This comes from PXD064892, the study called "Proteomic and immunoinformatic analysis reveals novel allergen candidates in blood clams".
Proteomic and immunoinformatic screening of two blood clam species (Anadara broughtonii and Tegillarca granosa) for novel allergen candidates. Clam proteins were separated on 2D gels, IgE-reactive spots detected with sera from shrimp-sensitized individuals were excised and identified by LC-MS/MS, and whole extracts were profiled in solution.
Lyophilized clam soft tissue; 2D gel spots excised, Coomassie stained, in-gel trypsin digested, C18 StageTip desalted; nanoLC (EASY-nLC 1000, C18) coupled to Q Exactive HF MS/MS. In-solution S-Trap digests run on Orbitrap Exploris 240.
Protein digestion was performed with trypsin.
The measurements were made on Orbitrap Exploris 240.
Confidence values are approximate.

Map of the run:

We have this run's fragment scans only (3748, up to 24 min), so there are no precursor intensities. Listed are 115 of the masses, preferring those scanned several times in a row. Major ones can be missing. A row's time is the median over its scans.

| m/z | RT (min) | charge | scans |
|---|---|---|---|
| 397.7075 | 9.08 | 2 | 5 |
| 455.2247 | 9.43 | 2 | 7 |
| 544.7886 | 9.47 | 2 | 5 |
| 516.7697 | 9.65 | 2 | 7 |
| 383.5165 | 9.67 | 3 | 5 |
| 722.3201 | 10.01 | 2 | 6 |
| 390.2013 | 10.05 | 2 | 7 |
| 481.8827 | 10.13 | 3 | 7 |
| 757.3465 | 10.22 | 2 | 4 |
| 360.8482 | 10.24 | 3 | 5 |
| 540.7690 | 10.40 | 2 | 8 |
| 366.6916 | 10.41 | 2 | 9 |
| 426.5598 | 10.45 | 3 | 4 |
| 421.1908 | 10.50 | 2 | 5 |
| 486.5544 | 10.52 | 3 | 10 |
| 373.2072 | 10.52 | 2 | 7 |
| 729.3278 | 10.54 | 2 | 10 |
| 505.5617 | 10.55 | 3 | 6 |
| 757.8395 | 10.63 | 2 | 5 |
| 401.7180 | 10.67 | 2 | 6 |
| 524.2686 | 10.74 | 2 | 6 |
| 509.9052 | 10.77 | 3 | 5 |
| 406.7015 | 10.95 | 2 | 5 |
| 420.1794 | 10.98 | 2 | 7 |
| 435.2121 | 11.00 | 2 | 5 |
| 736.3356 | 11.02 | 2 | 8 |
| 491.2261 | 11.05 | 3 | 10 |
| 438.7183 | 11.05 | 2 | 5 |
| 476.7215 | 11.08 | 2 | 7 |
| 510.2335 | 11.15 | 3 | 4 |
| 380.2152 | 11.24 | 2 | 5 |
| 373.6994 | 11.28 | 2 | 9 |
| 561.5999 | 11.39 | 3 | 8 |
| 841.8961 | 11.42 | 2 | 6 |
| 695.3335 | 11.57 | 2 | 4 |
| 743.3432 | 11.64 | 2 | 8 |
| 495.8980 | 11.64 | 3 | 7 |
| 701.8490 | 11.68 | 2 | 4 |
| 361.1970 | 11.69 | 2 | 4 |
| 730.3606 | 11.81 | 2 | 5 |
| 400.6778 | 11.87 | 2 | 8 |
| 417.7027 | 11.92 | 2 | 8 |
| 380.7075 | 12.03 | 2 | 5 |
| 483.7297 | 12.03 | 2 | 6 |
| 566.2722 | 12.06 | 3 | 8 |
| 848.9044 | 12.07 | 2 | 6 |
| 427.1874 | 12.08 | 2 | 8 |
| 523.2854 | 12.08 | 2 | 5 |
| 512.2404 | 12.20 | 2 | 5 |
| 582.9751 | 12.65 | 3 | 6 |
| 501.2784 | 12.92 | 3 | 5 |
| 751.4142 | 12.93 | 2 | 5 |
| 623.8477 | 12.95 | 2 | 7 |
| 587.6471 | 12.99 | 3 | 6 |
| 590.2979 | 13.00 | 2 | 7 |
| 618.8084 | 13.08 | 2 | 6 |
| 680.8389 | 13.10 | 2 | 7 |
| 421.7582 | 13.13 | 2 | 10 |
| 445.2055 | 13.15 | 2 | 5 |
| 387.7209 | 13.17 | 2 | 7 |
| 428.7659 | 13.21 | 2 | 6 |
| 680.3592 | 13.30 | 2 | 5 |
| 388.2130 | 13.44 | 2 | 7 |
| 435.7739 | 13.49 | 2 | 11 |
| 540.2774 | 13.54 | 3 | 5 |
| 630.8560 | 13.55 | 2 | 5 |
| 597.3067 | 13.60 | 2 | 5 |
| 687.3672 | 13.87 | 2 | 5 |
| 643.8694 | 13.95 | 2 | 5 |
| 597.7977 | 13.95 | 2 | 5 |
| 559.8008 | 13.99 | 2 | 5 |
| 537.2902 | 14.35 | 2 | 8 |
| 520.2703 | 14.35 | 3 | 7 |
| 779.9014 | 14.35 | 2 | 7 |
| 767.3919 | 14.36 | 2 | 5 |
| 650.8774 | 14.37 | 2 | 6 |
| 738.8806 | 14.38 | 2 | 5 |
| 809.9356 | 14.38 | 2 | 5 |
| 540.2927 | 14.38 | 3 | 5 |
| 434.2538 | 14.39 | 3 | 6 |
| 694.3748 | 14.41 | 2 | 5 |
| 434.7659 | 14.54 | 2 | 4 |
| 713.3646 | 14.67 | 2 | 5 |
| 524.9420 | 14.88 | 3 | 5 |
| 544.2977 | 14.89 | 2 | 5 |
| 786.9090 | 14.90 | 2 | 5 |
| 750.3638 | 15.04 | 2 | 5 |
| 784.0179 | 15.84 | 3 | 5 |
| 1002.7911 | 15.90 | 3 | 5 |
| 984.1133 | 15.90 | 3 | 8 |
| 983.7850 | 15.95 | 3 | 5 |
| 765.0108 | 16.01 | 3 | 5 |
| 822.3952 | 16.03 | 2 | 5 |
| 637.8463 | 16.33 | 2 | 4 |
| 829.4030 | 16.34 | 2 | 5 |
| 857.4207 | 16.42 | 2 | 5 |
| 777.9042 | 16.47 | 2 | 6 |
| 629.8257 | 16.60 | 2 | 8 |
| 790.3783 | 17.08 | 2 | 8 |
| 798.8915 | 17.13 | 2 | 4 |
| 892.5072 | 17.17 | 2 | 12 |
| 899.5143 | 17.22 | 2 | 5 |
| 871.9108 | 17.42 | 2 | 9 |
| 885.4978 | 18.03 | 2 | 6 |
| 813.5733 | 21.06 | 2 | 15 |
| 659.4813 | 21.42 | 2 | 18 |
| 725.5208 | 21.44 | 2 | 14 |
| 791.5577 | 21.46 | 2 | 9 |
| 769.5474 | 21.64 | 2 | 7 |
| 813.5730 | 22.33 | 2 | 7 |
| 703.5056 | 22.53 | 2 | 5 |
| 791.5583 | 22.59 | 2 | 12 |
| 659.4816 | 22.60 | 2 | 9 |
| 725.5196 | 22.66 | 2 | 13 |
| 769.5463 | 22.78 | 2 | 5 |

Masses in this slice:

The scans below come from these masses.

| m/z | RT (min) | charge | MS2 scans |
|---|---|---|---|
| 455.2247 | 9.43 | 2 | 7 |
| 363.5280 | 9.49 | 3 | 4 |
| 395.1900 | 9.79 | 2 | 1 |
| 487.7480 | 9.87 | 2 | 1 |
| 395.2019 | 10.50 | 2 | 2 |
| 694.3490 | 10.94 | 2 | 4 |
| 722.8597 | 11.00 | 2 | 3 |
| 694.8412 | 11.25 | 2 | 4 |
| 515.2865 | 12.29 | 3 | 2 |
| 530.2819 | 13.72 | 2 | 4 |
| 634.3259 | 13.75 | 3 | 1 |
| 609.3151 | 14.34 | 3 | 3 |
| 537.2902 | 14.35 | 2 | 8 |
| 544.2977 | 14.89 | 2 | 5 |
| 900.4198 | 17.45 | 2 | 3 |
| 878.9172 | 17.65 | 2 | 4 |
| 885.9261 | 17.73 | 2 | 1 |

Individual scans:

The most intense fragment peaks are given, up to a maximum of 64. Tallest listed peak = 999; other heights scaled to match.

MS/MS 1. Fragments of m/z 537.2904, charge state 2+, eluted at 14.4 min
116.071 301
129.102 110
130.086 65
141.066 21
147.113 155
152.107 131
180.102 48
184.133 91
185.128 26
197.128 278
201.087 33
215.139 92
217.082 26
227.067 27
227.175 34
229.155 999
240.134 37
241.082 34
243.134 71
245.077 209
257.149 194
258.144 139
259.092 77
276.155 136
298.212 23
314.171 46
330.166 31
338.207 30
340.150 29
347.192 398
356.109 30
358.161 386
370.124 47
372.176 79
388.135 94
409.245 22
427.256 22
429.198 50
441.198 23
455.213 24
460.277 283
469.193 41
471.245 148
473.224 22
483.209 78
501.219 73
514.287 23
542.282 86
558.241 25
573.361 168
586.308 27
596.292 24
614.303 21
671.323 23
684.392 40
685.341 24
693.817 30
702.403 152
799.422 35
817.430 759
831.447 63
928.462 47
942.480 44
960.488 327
Proposed peptides:
1. LE[+14.0157]DELLAEK	0.90
Peak annotations:
147.11  y1
276.16  y2
347.19  y3
460.28  y4
573.36  y5
702.40  y6
817.43  y7
960.49  y8
257.15  b2
372.18  b3
501.22  b4
614.30  b5
129.10  y1-H2O
130.09  y1-NH3
258.14  y2-H2O
330.17  y3-NH3
684.39  y6-H2O
799.42  y7-H2O
942.48  y8-H2O
483.21  b4-H2O
596.29  b5-H2O
229.16  a2
473.22  a4
586.31  a5
185.13  internal LA
201.09  internal AE
215.14  internal EL-CO
217.08  internal DE-CO
227.07  internal DE-H2O
227.18  internal LL
241.08  internal E[+14.0157]D-H2O
243.13  internal EL
245.08  internal DE
259.09  internal E[+14.0157]D
298.21  internal LLA
314.17  internal LAE
340.15  internal DEL-H2O
358.16  internal DEL
370.12  internal E[+14.0157]DE-H2O
388.14  internal E[+14.0157]DE
427.26  internal ELLA
471.25  internal DELL

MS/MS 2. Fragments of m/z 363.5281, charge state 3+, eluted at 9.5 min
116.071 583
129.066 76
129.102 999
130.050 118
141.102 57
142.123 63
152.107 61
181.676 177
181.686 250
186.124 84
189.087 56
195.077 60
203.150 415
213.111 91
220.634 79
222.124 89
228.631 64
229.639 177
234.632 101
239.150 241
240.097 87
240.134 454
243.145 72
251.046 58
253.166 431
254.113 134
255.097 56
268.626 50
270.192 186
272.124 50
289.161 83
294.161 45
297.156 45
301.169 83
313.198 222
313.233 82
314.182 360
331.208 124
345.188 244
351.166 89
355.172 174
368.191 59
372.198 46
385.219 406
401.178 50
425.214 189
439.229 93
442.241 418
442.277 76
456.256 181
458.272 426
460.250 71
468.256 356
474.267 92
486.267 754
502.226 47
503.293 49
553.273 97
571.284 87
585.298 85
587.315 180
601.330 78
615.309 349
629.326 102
Proposed peptides:
1. LRDTEDALR	0.95
Peak annotations:
474.27  y4
270.19  b2
385.22  b3
486.27  b4
615.31  b5
456.26  y4-H2O
228.63  y4-H2O 2+
585.30  y5-H2O
253.17  b2-NH3
368.19  b3-NH3
468.26  b4-H2O
234.63  b4-H2O 2+
458.27  a4
587.32  a5
502.23  internal RDTE

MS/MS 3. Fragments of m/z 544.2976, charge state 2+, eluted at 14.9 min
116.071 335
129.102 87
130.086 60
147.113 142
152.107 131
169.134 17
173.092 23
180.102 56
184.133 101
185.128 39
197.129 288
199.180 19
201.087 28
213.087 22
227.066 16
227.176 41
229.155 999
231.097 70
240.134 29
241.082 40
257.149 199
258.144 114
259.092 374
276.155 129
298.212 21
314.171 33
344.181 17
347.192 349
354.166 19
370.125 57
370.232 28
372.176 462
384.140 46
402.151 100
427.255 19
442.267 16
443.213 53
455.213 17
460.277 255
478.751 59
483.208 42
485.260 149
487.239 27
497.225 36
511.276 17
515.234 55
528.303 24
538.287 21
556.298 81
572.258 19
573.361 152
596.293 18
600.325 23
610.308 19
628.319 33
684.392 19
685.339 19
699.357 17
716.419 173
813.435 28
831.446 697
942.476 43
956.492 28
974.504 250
Compared with scan 1, this peptide measures about 14.01 Da heavier. The peaks in common include scan 1's b2, b3, y1, y2, y3, y4 and y5. Moved by the same mass: that scan's b4 to 515.23, b5 to 628.32, y6 to 716.42, y7 to 831.45, y8 to 974.50.
Proposed peptides:
1. LE[+14.0157]DE[+14.0157]LLAEK	0.90
Peak annotations:
147.11  y1
276.16  y2
347.19  y3
460.28  y4
573.36  y5
716.42  y6
831.45  y7
974.50  y8
257.15  b2
372.18  b3
515.23  b4
628.32  b5
129.10  y1-H2O
130.09  y1-NH3
258.14  y2-H2O
442.27  y4-H2O
813.44  y7-H2O
956.49  y8-H2O
478.75  y8-H2O 2+
354.17  b3-H2O
497.23  b4-H2O
610.31  b5-H2O
229.16  a2
344.18  a3
487.24  a4
600.33  a5
173.09  internal AE-CO
185.13  internal LA
199.18  internal LL-CO
201.09  internal AE
227.18  internal LL
231.10  internal E[+14.0157]D-CO
241.08  internal E[+14.0157]D-H2O
259.09  internal E[+14.0157]D
298.21  internal LLA
314.17  internal LAE
370.23  internal E[+14.0157]LL
384.14  internal E[+14.0157]DE[+14.0157]-H2O
402.15  internal E[+14.0157]DE[+14.0157]
427.26  internal LLAE
485.26  internal DE[+14.0157]LL

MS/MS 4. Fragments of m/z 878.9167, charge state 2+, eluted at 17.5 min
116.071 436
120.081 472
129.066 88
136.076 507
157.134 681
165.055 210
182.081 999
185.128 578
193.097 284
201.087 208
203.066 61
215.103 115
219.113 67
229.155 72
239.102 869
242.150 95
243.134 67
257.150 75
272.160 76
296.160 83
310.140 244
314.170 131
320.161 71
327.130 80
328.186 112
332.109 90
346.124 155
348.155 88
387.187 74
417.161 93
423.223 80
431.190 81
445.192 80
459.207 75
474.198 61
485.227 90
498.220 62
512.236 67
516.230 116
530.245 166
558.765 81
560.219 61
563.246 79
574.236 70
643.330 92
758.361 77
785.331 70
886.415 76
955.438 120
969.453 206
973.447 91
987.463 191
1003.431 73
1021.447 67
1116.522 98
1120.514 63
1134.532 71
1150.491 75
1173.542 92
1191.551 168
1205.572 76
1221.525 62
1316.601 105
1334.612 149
Proposed peptides:
1. AISDE[+14.0157]LDQTFAELAGY	0.85
2. something unlisted	0.15
Peak annotations:
182.08  y1
239.10  y2
310.14  y3
423.22  y4
185.13  b2
272.16  b3
387.19  b4
530.25  b5
643.33  b6
758.36  b7
886.42  b8
987.46  b9
1134.53  b10
1205.57  b11
1334.61  b12
512.24  b5-H2O
969.45  b9-H2O
1116.52  b10-H2O
1316.60  b12-H2O
157.13  a2
129.07  internal AG
201.09  internal AE
203.07  internal SD
219.11  internal FA
229.16  internal E[+14.0157]L-CO
242.15  internal LAG
243.13  internal EL
257.15  internal E[+14.0157]L
296.16  internal AEL-H2O
314.17  internal AEL
320.16  internal TFA
346.12  internal SDE[+14.0157]
348.16  internal FAE
459.21  internal ISDE[+14.0157]
120.08  immonium F
136.08  immonium Y

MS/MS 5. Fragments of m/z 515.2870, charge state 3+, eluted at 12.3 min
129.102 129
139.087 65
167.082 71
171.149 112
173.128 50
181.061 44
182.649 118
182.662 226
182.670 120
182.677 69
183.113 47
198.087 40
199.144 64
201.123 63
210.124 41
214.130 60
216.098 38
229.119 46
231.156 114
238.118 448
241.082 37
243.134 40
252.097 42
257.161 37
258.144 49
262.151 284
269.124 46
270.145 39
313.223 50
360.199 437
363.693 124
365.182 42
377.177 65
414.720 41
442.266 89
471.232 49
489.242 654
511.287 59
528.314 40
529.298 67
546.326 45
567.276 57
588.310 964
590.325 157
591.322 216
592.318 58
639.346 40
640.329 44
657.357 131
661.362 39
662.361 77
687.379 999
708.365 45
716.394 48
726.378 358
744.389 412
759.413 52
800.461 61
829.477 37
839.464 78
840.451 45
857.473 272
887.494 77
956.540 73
Proposed peptides: not identified

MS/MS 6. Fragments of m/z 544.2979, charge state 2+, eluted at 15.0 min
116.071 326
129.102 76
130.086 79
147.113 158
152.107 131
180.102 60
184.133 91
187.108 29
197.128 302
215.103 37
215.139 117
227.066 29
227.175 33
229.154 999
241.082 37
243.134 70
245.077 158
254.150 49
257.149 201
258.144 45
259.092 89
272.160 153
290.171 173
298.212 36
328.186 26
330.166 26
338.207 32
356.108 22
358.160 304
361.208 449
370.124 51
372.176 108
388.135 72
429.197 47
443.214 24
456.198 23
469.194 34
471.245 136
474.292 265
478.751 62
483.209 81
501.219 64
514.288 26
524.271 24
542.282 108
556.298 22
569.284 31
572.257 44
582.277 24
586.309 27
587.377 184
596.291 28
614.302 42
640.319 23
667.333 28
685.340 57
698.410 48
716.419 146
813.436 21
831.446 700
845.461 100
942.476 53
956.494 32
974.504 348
The same precursor as scan 3 and at about the same time. A modification may sit on another residue here, which would move the fragments between the two sites. Recurring here: scan 3's b2, b3, y1, y6, y7 and y8.
Proposed peptides:
1. LE[+14.0157]DELLAE[+14.0157]K	0.90
Peak annotations:
147.11  y1
290.17  y2
361.21  y3
474.29  y4
587.38  y5
716.42  y6
831.45  y7
974.50  y8
257.15  b2
372.18  b3
501.22  b4
614.30  b5
129.10  y1-H2O
130.09  y1-NH3
272.16  y2-H2O
698.41  y6-H2O
813.44  y7-H2O
956.49  y8-H2O
478.75  y8-H2O 2+
483.21  b4-H2O
596.29  b5-H2O
229.15  a2
586.31  a5
187.11  internal AE[+14.0157]-CO
215.10  internal AE[+14.0157]
215.14  internal EL-CO
227.07  internal DE-H2O
227.18  internal LL
241.08  internal E[+14.0157]D-H2O
243.13  internal EL
245.08  internal DE
259.09  internal E[+14.0157]D
298.21  internal LLA
328.19  internal LAE[+14.0157]
358.16  internal DEL
370.12  internal E[+14.0157]DE-H2O
388.14  internal E[+14.0157]DE
471.25  internal DELL

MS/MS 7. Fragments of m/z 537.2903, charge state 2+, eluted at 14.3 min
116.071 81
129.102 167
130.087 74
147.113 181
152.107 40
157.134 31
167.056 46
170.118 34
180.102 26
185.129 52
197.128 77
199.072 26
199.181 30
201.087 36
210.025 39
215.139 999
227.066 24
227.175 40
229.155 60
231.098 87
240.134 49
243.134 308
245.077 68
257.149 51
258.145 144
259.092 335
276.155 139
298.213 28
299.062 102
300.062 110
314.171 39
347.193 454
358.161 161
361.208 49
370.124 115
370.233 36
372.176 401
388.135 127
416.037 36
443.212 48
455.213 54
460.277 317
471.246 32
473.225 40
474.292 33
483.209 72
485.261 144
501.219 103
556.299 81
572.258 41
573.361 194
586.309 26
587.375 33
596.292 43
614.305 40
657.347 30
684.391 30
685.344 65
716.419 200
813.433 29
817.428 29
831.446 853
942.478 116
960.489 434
The same precursor as scan 1 and at about the same time. A modification may sit on another residue here, which would move the fragments between the two sites. The peaks in common include that scan's b4, b5, y1, y2, y3, y4, y5 and y8.
Proposed peptides:
1. LEDE[+14.0157]LLAEK	0.90
Peak annotations:
147.11  y1
276.16  y2
347.19  y3
460.28  y4
573.36  y5
716.42  y6
831.45  y7
960.49  y8
243.13  b2
358.16  b3
501.22  b4
614.31  b5
129.10  y1-H2O
130.09  y1-NH3
258.15  y2-H2O
813.43  y7-H2O
942.48  y8-H2O
483.21  b4-H2O
596.29  b5-H2O
215.14  a2
473.23  a4
586.31  a5
157.13  internal LA-CO
185.13  internal LA
199.18  internal LL-CO
201.09  internal AE
227.07  internal ED-H2O
227.18  internal LL
229.16  internal E[+14.0157]L-CO
231.10  internal DE[+14.0157]-CO
245.08  internal ED
257.15  internal E[+14.0157]L
259.09  internal DE[+14.0157]
298.21  internal LLA
314.17  internal LAE
370.12  internal EDE[+14.0157]-H2O
370.23  internal E[+14.0157]LL
372.18  internal DE[+14.0157]L
388.14  internal EDE[+14.0157]
485.26  internal DE[+14.0157]LL

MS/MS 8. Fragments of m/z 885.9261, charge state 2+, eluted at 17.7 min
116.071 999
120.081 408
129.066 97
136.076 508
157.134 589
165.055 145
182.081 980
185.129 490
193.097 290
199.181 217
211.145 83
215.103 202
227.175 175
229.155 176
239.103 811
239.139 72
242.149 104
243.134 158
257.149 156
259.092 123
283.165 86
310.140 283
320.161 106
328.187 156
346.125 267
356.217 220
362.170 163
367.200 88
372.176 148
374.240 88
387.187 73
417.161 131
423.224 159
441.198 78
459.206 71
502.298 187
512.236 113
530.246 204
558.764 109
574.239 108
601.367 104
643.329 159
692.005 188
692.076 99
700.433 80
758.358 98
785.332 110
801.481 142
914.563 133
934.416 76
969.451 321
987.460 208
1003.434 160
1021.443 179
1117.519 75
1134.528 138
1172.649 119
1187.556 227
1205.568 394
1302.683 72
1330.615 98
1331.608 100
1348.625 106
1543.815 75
Against scan 4, the neutral mass is about 14.02 Da heavier. Recurring here: that scan's b7, b9, b10, b11, y1, y2, y3 and y4. Shifted by that mass: that scan's b12 to 1348.63.
Proposed peptides:
1. AISDE[+14.0157]LDQTFAE[+14.0157]LAGY	0.90
Peak annotations:
182.08  y1
239.10  y2
310.14  y3
423.22  y4
185.13  b2
387.19  b4
530.25  b5
643.33  b6
758.36  b7
987.46  b9
1134.53  b10
1205.57  b11
1348.63  b12
512.24  b5-H2O
969.45  b9-H2O
1187.56  b11-H2O
1330.62  b12-H2O
1331.61  b12-NH3
157.13  a2
129.07  internal AG
215.10  internal AE[+14.0157]
229.16  internal E[+14.0157]L-CO
239.14  internal E[+14.0157]L-H2O
242.15  internal LAG
257.15  internal E[+14.0157]L
259.09  internal DE[+14.0157]
320.16  internal TFA
328.19  internal AE[+14.0157]L
346.13  internal SDE[+14.0157]
362.17  internal FAE[+14.0157]
372.18  internal DE[+14.0157]L
459.21  internal ISDE[+14.0157]
120.08  immonium F
136.08  immonium Y

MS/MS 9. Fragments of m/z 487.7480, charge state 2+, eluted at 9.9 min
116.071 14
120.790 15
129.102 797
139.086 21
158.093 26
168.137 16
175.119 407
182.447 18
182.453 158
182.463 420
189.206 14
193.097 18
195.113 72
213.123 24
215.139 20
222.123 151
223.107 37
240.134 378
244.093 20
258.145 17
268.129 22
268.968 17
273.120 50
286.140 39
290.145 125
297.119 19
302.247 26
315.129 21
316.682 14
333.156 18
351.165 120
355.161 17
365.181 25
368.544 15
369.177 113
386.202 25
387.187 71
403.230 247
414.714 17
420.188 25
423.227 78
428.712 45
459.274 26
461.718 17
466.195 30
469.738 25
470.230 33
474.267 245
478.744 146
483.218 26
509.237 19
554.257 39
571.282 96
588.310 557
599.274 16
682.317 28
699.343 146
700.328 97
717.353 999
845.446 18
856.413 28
Proposed peptides:
1. EKENALDR	0.99
Peak annotations:
175.12  y1
290.15  y2
403.23  y3
474.27  y4
588.31  y5
717.35  y6
845.45  y7
423.23  y7 2+
258.15  b2
387.19  b3
158.09  y1-NH3
273.12  y2-NH3
386.20  y3-NH3
571.28  y5-NH3
699.34  y6-H2O
700.33  y6-NH3
414.71  y7-NH3 2+
240.13  b2-H2O
369.18  b3-H2O
483.22  b4-H2O
554.26  b5-H2O
478.74  precursor-H2O 2+
244.09  internal EN
297.12  internal ENA-H2O
315.13  internal ENA

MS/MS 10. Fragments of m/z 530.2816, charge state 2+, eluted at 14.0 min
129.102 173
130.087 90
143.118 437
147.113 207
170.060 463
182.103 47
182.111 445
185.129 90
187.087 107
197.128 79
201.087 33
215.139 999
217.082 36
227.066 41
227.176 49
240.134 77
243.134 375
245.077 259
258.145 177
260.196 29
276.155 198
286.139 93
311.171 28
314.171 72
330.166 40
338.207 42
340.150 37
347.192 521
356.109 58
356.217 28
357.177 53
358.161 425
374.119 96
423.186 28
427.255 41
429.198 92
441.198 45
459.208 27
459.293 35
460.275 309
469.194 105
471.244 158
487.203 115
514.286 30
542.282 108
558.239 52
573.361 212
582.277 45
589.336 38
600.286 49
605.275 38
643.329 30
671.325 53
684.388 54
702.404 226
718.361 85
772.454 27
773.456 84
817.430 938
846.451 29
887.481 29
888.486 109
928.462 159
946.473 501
Against scan 7, the neutral mass is about 14.02 Da lighter. Recurring here: that scan's b2, b3, y1, y2, y3, y4 and y5. Moved by the same mass: that scan's b4 to 487.20, b5 to 600.29, y6 to 702.40, y7 to 817.43, y8 to 946.47.
Proposed peptides:
1. LEDELLAEK	0.99
Peak annotations:
147.11  y1
276.16  y2
347.19  y3
460.28  y4
573.36  y5
702.40  y6
817.43  y7
946.47  y8
243.13  b2
358.16  b3
487.20  b4
600.29  b5
129.10  y1-H2O
130.09  y1-NH3
258.15  y2-H2O
684.39  y6-H2O
928.46  y8-H2O
340.15  b3-H2O
469.19  b4-H2O
582.28  b5-H2O
215.14  a2
330.17  a3
459.21  a4
185.13  internal LA
201.09  internal AE
217.08  internal ED-CO
227.07  internal ED-H2O
227.18  internal LL
245.08  internal ED
314.17  internal LAE
338.21  internal ELL-H2O
356.11  internal EDE-H2O
356.22  internal ELL
374.12  internal EDE
427.26  internal ELLA
471.24  internal DELL

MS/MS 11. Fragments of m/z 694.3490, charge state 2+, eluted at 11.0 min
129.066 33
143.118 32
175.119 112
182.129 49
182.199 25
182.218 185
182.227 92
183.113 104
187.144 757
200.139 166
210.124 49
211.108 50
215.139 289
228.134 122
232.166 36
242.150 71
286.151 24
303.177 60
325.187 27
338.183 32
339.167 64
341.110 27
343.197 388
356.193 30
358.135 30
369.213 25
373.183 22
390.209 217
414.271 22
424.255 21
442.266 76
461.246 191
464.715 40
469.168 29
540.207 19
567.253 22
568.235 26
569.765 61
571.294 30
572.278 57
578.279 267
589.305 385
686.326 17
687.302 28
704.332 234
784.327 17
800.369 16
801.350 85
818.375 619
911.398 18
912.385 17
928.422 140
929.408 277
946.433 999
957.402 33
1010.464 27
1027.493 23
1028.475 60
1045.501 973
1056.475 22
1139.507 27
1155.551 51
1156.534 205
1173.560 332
Proposed peptides:
1. TLQVQNDQASQR	0.99
Peak annotations:
175.12  y1
303.18  y2
390.21  y3
461.25  y4
589.31  y5
704.33  y6
818.38  y7
946.43  y8
1045.50  y9
1173.56  y10
215.14  b2
343.20  b3
442.27  b4
286.15  y2-NH3
373.18  y3-NH3
571.29  y5-H2O
572.28  y5-NH3
686.33  y6-H2O
687.30  y6-NH3
800.37  y7-H2O
801.35  y7-NH3
928.42  y8-H2O
929.41  y8-NH3
464.72  y8-H2O 2+
1027.49  y9-H2O
1028.48  y9-NH3
1155.55  y10-H2O
1156.53  y10-NH3
578.28  y10-H2O 2+
325.19  b3-H2O
424.26  b4-H2O
187.14  a2
414.27  a4
200.14  internal QV-CO
228.13  internal QV
242.15  internal LQ
356.19  internal QVQ
358.14  internal QND

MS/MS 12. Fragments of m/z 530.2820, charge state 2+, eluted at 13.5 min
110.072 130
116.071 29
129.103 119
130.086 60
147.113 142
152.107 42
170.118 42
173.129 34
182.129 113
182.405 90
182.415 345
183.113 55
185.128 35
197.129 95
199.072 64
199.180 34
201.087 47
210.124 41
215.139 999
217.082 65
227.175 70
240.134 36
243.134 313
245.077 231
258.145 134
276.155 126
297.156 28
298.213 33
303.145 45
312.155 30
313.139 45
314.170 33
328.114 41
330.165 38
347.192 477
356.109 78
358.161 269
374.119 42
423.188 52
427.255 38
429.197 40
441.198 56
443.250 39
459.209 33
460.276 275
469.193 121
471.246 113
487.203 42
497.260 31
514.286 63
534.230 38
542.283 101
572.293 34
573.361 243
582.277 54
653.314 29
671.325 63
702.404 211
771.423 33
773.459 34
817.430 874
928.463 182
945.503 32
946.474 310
The same precursor as scan 10 and at about the same time. Recurring here: scan 10's y1, y2, y3, y4, y5, y6, y7 and y8.
Proposed peptides:
1. LEDELLAEK	0.99
Peak annotations:
147.11  y1
276.16  y2
347.19  y3
460.28  y4
573.36  y5
702.40  y6
817.43  y7
946.47  y8
243.13  b2
358.16  b3
487.20  b4
129.10  y1-H2O
130.09  y1-NH3
258.15  y2-H2O
443.25  y4-NH3
928.46  y8-H2O
469.19  b4-H2O
582.28  b5-H2O
215.14  a2
330.17  a3
459.21  a4
185.13  internal LA
199.18  internal LL-CO
201.09  internal AE
217.08  internal ED-CO
227.18  internal LL
245.08  internal ED
298.21  internal LLA
314.17  internal LAE
356.11  internal EDE-H2O
374.12  internal EDE
427.26  internal ELLA
471.25  internal DELL

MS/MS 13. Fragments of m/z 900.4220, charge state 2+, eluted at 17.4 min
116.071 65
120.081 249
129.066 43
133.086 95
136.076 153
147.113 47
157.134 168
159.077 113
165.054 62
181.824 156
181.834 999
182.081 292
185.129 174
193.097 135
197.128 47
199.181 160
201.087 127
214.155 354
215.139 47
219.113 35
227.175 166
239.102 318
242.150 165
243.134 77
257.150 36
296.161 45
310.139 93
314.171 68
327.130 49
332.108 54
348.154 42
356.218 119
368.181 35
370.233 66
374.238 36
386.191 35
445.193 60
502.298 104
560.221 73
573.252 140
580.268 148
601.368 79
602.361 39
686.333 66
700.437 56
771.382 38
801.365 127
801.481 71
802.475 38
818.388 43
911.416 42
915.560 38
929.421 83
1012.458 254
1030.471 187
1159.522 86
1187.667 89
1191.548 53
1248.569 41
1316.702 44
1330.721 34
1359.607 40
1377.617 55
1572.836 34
Proposed peptides:
1. [+57.0215]-AISDELDQTFAELAGY	0.45
2. AISDE[+57.0215]LDQTFAELAGY	0.20
3. AISD[+57.0215]ELDQTFAELAGY	0.20
4. something unlisted	0.15
Same sequence; the site is what is uncertain.
Peak annotations (top candidate):
182.08  y1
239.10  y2
310.14  y3
129.07  b1
242.15  b2
573.25  b5
686.33  b6
801.37  b7
929.42  b8
1030.47  b9
1248.57  b11
1377.62  b12
911.42  b8-H2O
1012.46  b9-H2O
1159.52  b10-H2O
1359.61  b12-H2O
214.16  a2
296.16  internal AEL-H2O
314.17  internal AEL
332.11  internal SDE
348.15  internal FAE
445.19  internal ISDE
120.08  immonium F
136.08  immonium Y

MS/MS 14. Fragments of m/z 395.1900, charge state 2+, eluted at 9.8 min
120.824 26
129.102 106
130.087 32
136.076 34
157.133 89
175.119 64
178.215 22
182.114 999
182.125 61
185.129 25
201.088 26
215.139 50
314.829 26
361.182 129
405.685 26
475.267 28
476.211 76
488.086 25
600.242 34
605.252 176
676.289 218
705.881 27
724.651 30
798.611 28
Proposed peptides:
1. IAEDADR	0.99
Peak annotations:
175.12  y1
361.18  y3
476.21  y4
605.25  y5
676.29  y6
185.13  b2
157.13  a2

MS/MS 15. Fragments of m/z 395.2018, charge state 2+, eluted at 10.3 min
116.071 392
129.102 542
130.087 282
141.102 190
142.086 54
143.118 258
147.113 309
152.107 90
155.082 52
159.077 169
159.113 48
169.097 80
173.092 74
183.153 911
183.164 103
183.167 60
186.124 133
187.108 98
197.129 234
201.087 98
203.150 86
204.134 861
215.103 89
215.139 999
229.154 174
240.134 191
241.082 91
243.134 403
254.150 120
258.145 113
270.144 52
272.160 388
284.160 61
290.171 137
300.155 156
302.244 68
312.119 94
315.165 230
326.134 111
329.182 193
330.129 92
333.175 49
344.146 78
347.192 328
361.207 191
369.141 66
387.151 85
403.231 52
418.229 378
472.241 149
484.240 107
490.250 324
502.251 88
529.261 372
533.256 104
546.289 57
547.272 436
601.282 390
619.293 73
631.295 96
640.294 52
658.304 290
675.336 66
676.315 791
Proposed peptides:
1. LEGEDVK	0.90
2. IEEAAEK	0.05
More than one peptide fits the precursor and some of the fragments.
Peak annotations (top candidate):
147.11  y1
361.21  y3
490.25  y4
547.27  y5
676.32  y6
243.13  b2
300.16  b3
129.10  y1-H2O
130.09  y1-NH3
229.15  y2-NH3
472.24  y4-H2O
529.26  y5-H2O
658.30  y6-H2O
215.14  a2
272.16  a3
326.13  internal EDV-H2O
344.15  internal EDV

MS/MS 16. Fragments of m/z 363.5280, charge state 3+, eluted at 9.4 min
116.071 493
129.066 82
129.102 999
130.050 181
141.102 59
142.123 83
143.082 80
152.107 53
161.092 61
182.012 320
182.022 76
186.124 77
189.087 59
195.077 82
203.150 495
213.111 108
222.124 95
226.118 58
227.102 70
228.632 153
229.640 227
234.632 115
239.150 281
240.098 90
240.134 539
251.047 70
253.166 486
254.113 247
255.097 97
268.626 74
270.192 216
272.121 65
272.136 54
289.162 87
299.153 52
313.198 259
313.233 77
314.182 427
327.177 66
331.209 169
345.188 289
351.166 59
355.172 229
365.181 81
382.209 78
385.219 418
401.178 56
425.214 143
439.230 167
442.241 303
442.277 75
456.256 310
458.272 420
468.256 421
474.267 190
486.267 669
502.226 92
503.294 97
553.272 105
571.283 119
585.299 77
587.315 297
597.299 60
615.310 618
Same precursor as scan 2 and at about the same time. Recurring here: scan 2's b2, b3, b4, b5 and y4.
Proposed peptides:
1. LRDTEDALR	0.95
Peak annotations:
474.27  y4
270.19  b2
385.22  b3
486.27  b4
615.31  b5
456.26  y4-H2O
228.63  y4-H2O 2+
585.30  y5-H2O
253.17  b2-NH3
468.26  b4-H2O
234.63  b4-H2O 2+
597.30  b5-H2O
299.15  b5-H2O 2+
458.27  a4
587.32  a5
502.23  internal RDTE

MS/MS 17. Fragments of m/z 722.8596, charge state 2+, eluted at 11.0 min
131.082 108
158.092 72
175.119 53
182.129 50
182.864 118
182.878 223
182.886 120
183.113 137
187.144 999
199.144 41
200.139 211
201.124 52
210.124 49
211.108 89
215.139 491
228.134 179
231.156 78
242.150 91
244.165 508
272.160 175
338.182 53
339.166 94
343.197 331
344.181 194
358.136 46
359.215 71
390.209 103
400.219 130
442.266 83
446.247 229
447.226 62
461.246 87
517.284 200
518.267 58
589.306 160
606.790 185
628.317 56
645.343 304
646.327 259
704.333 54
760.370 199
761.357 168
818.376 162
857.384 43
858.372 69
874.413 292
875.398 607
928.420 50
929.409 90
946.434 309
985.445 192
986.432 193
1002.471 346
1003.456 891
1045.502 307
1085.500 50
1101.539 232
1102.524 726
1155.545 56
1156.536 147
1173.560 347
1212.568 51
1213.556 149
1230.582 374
Proposed peptides:
1. TLQVQND[+57.0215]QASQR	0.45
2. something unlisted	0.55
Peak annotations:
175.12  y1
390.21  y3
461.25  y4
589.31  y5
761.36  y6
875.40  y7
1003.46  y8
1102.52  y9
1230.58  y10
215.14  b2
343.20  b3
442.27  b4
158.09  y1-NH3
857.38  y7-H2O
858.37  y7-NH3
985.45  y8-H2O
986.43  y8-NH3
1085.50  y9-NH3
1212.57  y10-H2O
1213.56  y10-NH3
606.79  y10-H2O 2+
187.14  a2
200.14  internal QV-CO
228.13  internal QV
242.15  internal LQ

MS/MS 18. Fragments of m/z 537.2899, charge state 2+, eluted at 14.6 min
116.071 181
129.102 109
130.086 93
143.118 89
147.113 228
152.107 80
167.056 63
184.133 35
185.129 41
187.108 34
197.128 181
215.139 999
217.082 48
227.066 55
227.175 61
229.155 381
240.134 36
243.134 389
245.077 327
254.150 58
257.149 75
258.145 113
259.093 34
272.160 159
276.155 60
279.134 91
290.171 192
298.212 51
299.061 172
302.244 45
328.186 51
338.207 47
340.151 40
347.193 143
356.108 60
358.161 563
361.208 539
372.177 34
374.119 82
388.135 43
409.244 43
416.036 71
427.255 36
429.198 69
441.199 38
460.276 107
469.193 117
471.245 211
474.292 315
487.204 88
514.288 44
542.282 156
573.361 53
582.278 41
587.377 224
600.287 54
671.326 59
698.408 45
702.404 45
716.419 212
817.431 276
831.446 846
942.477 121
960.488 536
The same precursor as scan 7 and at about the same time. A modification may sit on another residue here, which would move the fragments between the two sites. Recurring here: scan 7's b2, b3, y1, y6, y7 and y8.
Proposed peptides:
1. LEDELLAE[+14.0157]K	0.90
Peak annotations:
147.11  y1
290.17  y2
361.21  y3
474.29  y4
587.38  y5
716.42  y6
831.45  y7
960.49  y8
243.13  b2
358.16  b3
487.20  b4
600.29  b5
129.10  y1-H2O
130.09  y1-NH3
272.16  y2-H2O
698.41  y6-H2O
942.48  y8-H2O
340.15  b3-H2O
469.19  b4-H2O
582.28  b5-H2O
215.14  a2
185.13  internal LA
217.08  internal ED-CO
227.07  internal ED-H2O
227.18  internal LL
245.08  internal ED
298.21  internal LLA
328.19  internal LAE[+14.0157]
356.11  internal EDE-H2O
374.12  internal EDE
427.26  internal ELLA
471.25  internal DELL

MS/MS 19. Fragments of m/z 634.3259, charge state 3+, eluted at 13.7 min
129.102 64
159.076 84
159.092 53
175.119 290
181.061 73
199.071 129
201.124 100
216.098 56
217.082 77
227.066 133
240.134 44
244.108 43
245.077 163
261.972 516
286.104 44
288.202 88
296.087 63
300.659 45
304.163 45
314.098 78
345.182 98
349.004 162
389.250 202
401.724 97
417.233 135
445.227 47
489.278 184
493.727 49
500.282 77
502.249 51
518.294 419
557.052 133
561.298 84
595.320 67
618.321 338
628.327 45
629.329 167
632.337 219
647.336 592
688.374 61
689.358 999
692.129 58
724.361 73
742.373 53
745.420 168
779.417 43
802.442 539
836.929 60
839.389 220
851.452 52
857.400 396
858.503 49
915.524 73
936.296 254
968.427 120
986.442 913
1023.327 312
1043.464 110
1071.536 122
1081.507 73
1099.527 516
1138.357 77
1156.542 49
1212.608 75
Proposed peptides:
1. EVDRLEDELLAEK[+57.0215]ER	0.70
2. EVDRLEDELLAEKE[+57.0215]R	0.15
3. something unlisted	0.15
Same sequence; the site is what is uncertain.
Peak annotations (top candidate):
175.12  y1
304.16  y2
489.28  y3
618.32  y4
689.36  y5
345.18  y5 2+
802.44  y6
401.72  y6 2+
915.52  y7
779.42  y12 2+
836.93  y13 2+
742.37  b6
857.40  b7
986.44  b8
493.73  b8 2+
1099.53  b9
1212.61  b10
300.66  y4-H2O 2+
595.32  b5-H2O
724.36  b6-H2O
839.39  b7-H2O
968.43  b8-H2O
1081.51  b9-H2O
201.12  a2
1071.54  a9
628.33  precursor-H2O 3+
217.08  internal ED-CO
227.07  internal ED-H2O
245.08  internal ED

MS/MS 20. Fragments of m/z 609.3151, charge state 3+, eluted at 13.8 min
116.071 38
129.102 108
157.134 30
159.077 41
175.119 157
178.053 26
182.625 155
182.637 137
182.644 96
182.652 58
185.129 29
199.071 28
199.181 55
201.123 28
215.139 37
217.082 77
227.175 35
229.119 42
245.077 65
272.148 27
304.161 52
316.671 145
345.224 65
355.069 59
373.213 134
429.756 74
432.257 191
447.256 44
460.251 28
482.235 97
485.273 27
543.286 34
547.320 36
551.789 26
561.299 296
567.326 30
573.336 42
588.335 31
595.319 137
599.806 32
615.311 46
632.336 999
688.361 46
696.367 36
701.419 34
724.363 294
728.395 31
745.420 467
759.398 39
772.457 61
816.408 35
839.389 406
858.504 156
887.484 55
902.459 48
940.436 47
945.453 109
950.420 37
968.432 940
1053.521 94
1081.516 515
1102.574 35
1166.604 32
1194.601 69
Proposed peptides:
1. EVD[-18.0106]RLEDELLAEKER	0.75
2. EVDRLE[-18.0106]DELLAEKER	0.05
3. something unlisted	0.20
Same sequence; the site is what is uncertain.
Peak annotations (top candidate):
175.12  y1
304.16  y2
432.26  y3
561.30  y4
632.34  y5
316.67  y5 2+
745.42  y6
373.21  y6 2+
858.50  y7
429.76  y7 2+
1102.57  y9
551.79  y9 2+
229.12  b2
482.24  b4
595.32  b5
724.36  b6
839.39  b7
968.43  b8
1081.52  b9
1194.60  b10
543.29  y4-H2O
272.15  y4-H2O 2+
615.31  y5-NH3
728.40  y6-NH3
485.27  y8-H2O 2+
950.42  b8-H2O
201.12  a2
567.33  a5
696.37  a6
940.44  a8
1053.52  a9
1166.60  a10
157.13  internal LA-CO
185.13  internal LA
199.18  internal LL-CO
217.08  internal ED-CO
227.18  internal LL
245.08  internal ED

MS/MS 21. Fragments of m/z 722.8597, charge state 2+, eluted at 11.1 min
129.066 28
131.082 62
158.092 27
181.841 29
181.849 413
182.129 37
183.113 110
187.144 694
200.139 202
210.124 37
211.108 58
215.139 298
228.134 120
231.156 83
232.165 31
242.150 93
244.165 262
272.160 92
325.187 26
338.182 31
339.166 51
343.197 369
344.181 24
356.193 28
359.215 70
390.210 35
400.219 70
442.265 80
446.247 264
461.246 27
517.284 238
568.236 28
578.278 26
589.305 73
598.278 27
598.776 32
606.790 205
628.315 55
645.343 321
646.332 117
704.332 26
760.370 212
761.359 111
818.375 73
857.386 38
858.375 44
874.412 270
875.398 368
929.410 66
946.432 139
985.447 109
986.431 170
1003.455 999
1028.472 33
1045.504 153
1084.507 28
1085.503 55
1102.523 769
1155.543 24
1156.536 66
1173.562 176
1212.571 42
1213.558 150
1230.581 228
Relative to scan 11, the neutral mass is about 57.02 Da heavier. Recurring here: that scan's b2, b3, b4, y3, y4 and y5. Shifted by that mass: that scan's y6 to 761.36, y7 to 875.40, y8 to 1003.46, y9 to 1102.52, y10 to 1230.58.
Proposed peptides:
1. TLQVQND[+57.0215]QASQR	0.70
2. something unlisted	0.30
Peak annotations:
390.21  y3
461.25  y4
589.31  y5
761.36  y6
875.40  y7
1003.46  y8
1102.52  y9
1230.58  y10
215.14  b2
343.20  b3
442.27  b4
158.09  y1-NH3
857.39  y7-H2O
858.38  y7-NH3
985.45  y8-H2O
986.43  y8-NH3
1084.51  y9-H2O
1085.50  y9-NH3
1212.57  y10-H2O
1213.56  y10-NH3
606.79  y10-H2O 2+
325.19  b3-H2O
187.14  a2
200.14  internal QV-CO
228.13  internal QV
242.15  internal LQ
356.19  internal QVQ

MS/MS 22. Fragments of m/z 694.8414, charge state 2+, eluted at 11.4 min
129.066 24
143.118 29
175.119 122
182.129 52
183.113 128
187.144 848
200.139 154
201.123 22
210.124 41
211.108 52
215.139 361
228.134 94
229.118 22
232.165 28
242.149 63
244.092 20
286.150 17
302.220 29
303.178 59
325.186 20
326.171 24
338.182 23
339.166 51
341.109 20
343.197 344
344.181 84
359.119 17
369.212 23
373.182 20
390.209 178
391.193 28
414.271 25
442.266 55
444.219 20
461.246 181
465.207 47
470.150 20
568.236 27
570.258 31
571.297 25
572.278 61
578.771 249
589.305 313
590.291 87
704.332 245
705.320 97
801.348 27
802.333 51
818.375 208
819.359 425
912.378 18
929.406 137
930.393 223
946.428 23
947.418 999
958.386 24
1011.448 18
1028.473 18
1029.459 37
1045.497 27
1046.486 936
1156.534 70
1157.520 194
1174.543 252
Compared with scan 11, the neutral mass is about 0.98 Da heavier. The peaks in common include scan 11's b3, b4, y1, y2, y3, y4, y5 and y6. Shifted by that mass: scan 11's y7 to 819.36, y8 to 947.42, y9 to 1046.49, y10 to 1174.54.
Proposed peptides:
1. TLQVQN[+0.9840]DQASQR	0.85
2. TLQVQNDQ[+0.9840]ASQR	0.05
Same sequence; the site is what is uncertain.
Peak annotations (top candidate):
175.12  y1
303.18  y2
390.21  y3
461.25  y4
589.31  y5
704.33  y6
819.36  y7
947.42  y8
1046.49  y9
1174.54  y10
215.14  b2
343.20  b3
442.27  b4
286.15  y2-NH3
373.18  y3-NH3
444.22  y4-NH3
571.30  y5-H2O
572.28  y5-NH3
801.35  y7-H2O
802.33  y7-NH3
929.41  y8-H2O
930.39  y8-NH3
465.21  y8-H2O 2+
1028.47  y9-H2O
1029.46  y9-NH3
1156.53  y10-H2O
1157.52  y10-NH3
578.77  y10-H2O 2+
325.19  b3-H2O
326.17  b3-NH3
187.14  a2
414.27  a4
200.14  internal QV-CO
228.13  internal QV
242.15  internal LQ
244.09  internal QN[+0.9840]
359.12  internal QN[+0.9840]D

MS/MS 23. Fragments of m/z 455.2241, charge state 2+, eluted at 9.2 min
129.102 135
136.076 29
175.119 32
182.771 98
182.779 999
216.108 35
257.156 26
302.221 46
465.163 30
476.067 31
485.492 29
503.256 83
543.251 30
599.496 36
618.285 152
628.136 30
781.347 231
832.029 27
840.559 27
Proposed peptides:
1. KYDE[+57.0215]AAR	0.70
2. something unlisted	0.30
Peak annotations:
175.12  y1
503.26  y4
618.29  y5
781.35  y6
465.16  internal YDE[+57.0215]
136.08  immonium Y

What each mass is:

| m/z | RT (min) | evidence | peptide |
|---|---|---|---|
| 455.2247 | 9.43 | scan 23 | KYDE[+57.0215]AAR (uncertain) |
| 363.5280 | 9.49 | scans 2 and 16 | LRDTEDALR |
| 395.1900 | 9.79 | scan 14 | IAEDADR |
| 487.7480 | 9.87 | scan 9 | EKENALDR |
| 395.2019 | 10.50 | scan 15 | LEGEDVK |
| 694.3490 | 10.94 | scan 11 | TLQVQNDQASQR |
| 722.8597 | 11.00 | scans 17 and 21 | TLQVQND[+57.0215]QASQR (uncertain) |
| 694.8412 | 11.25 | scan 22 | TLQVQN[+0.9840]DQASQR (site uncertain) |
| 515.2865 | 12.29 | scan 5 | unlabelled |
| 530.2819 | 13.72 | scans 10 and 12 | LEDELLAEK |
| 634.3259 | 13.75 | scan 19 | EVDRLEDELLAEK[+57.0215]ER (site uncertain) |
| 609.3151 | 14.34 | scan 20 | EVD[-18.0106]RLEDELLAEKER (site uncertain) |
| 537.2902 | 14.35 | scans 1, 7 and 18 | LE[+14.0157]DELLAEK |
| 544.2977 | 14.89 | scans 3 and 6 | LE[+14.0157]DE[+14.0157]LLAEK |
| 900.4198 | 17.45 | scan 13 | [+57.0215]-AISDELDQTFAELAGY (site uncertain) |
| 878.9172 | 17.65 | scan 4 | AISDE[+14.0157]LDQTFAELAGY |
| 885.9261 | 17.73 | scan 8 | AISDE[+14.0157]LDQTFAE[+14.0157]LAGY |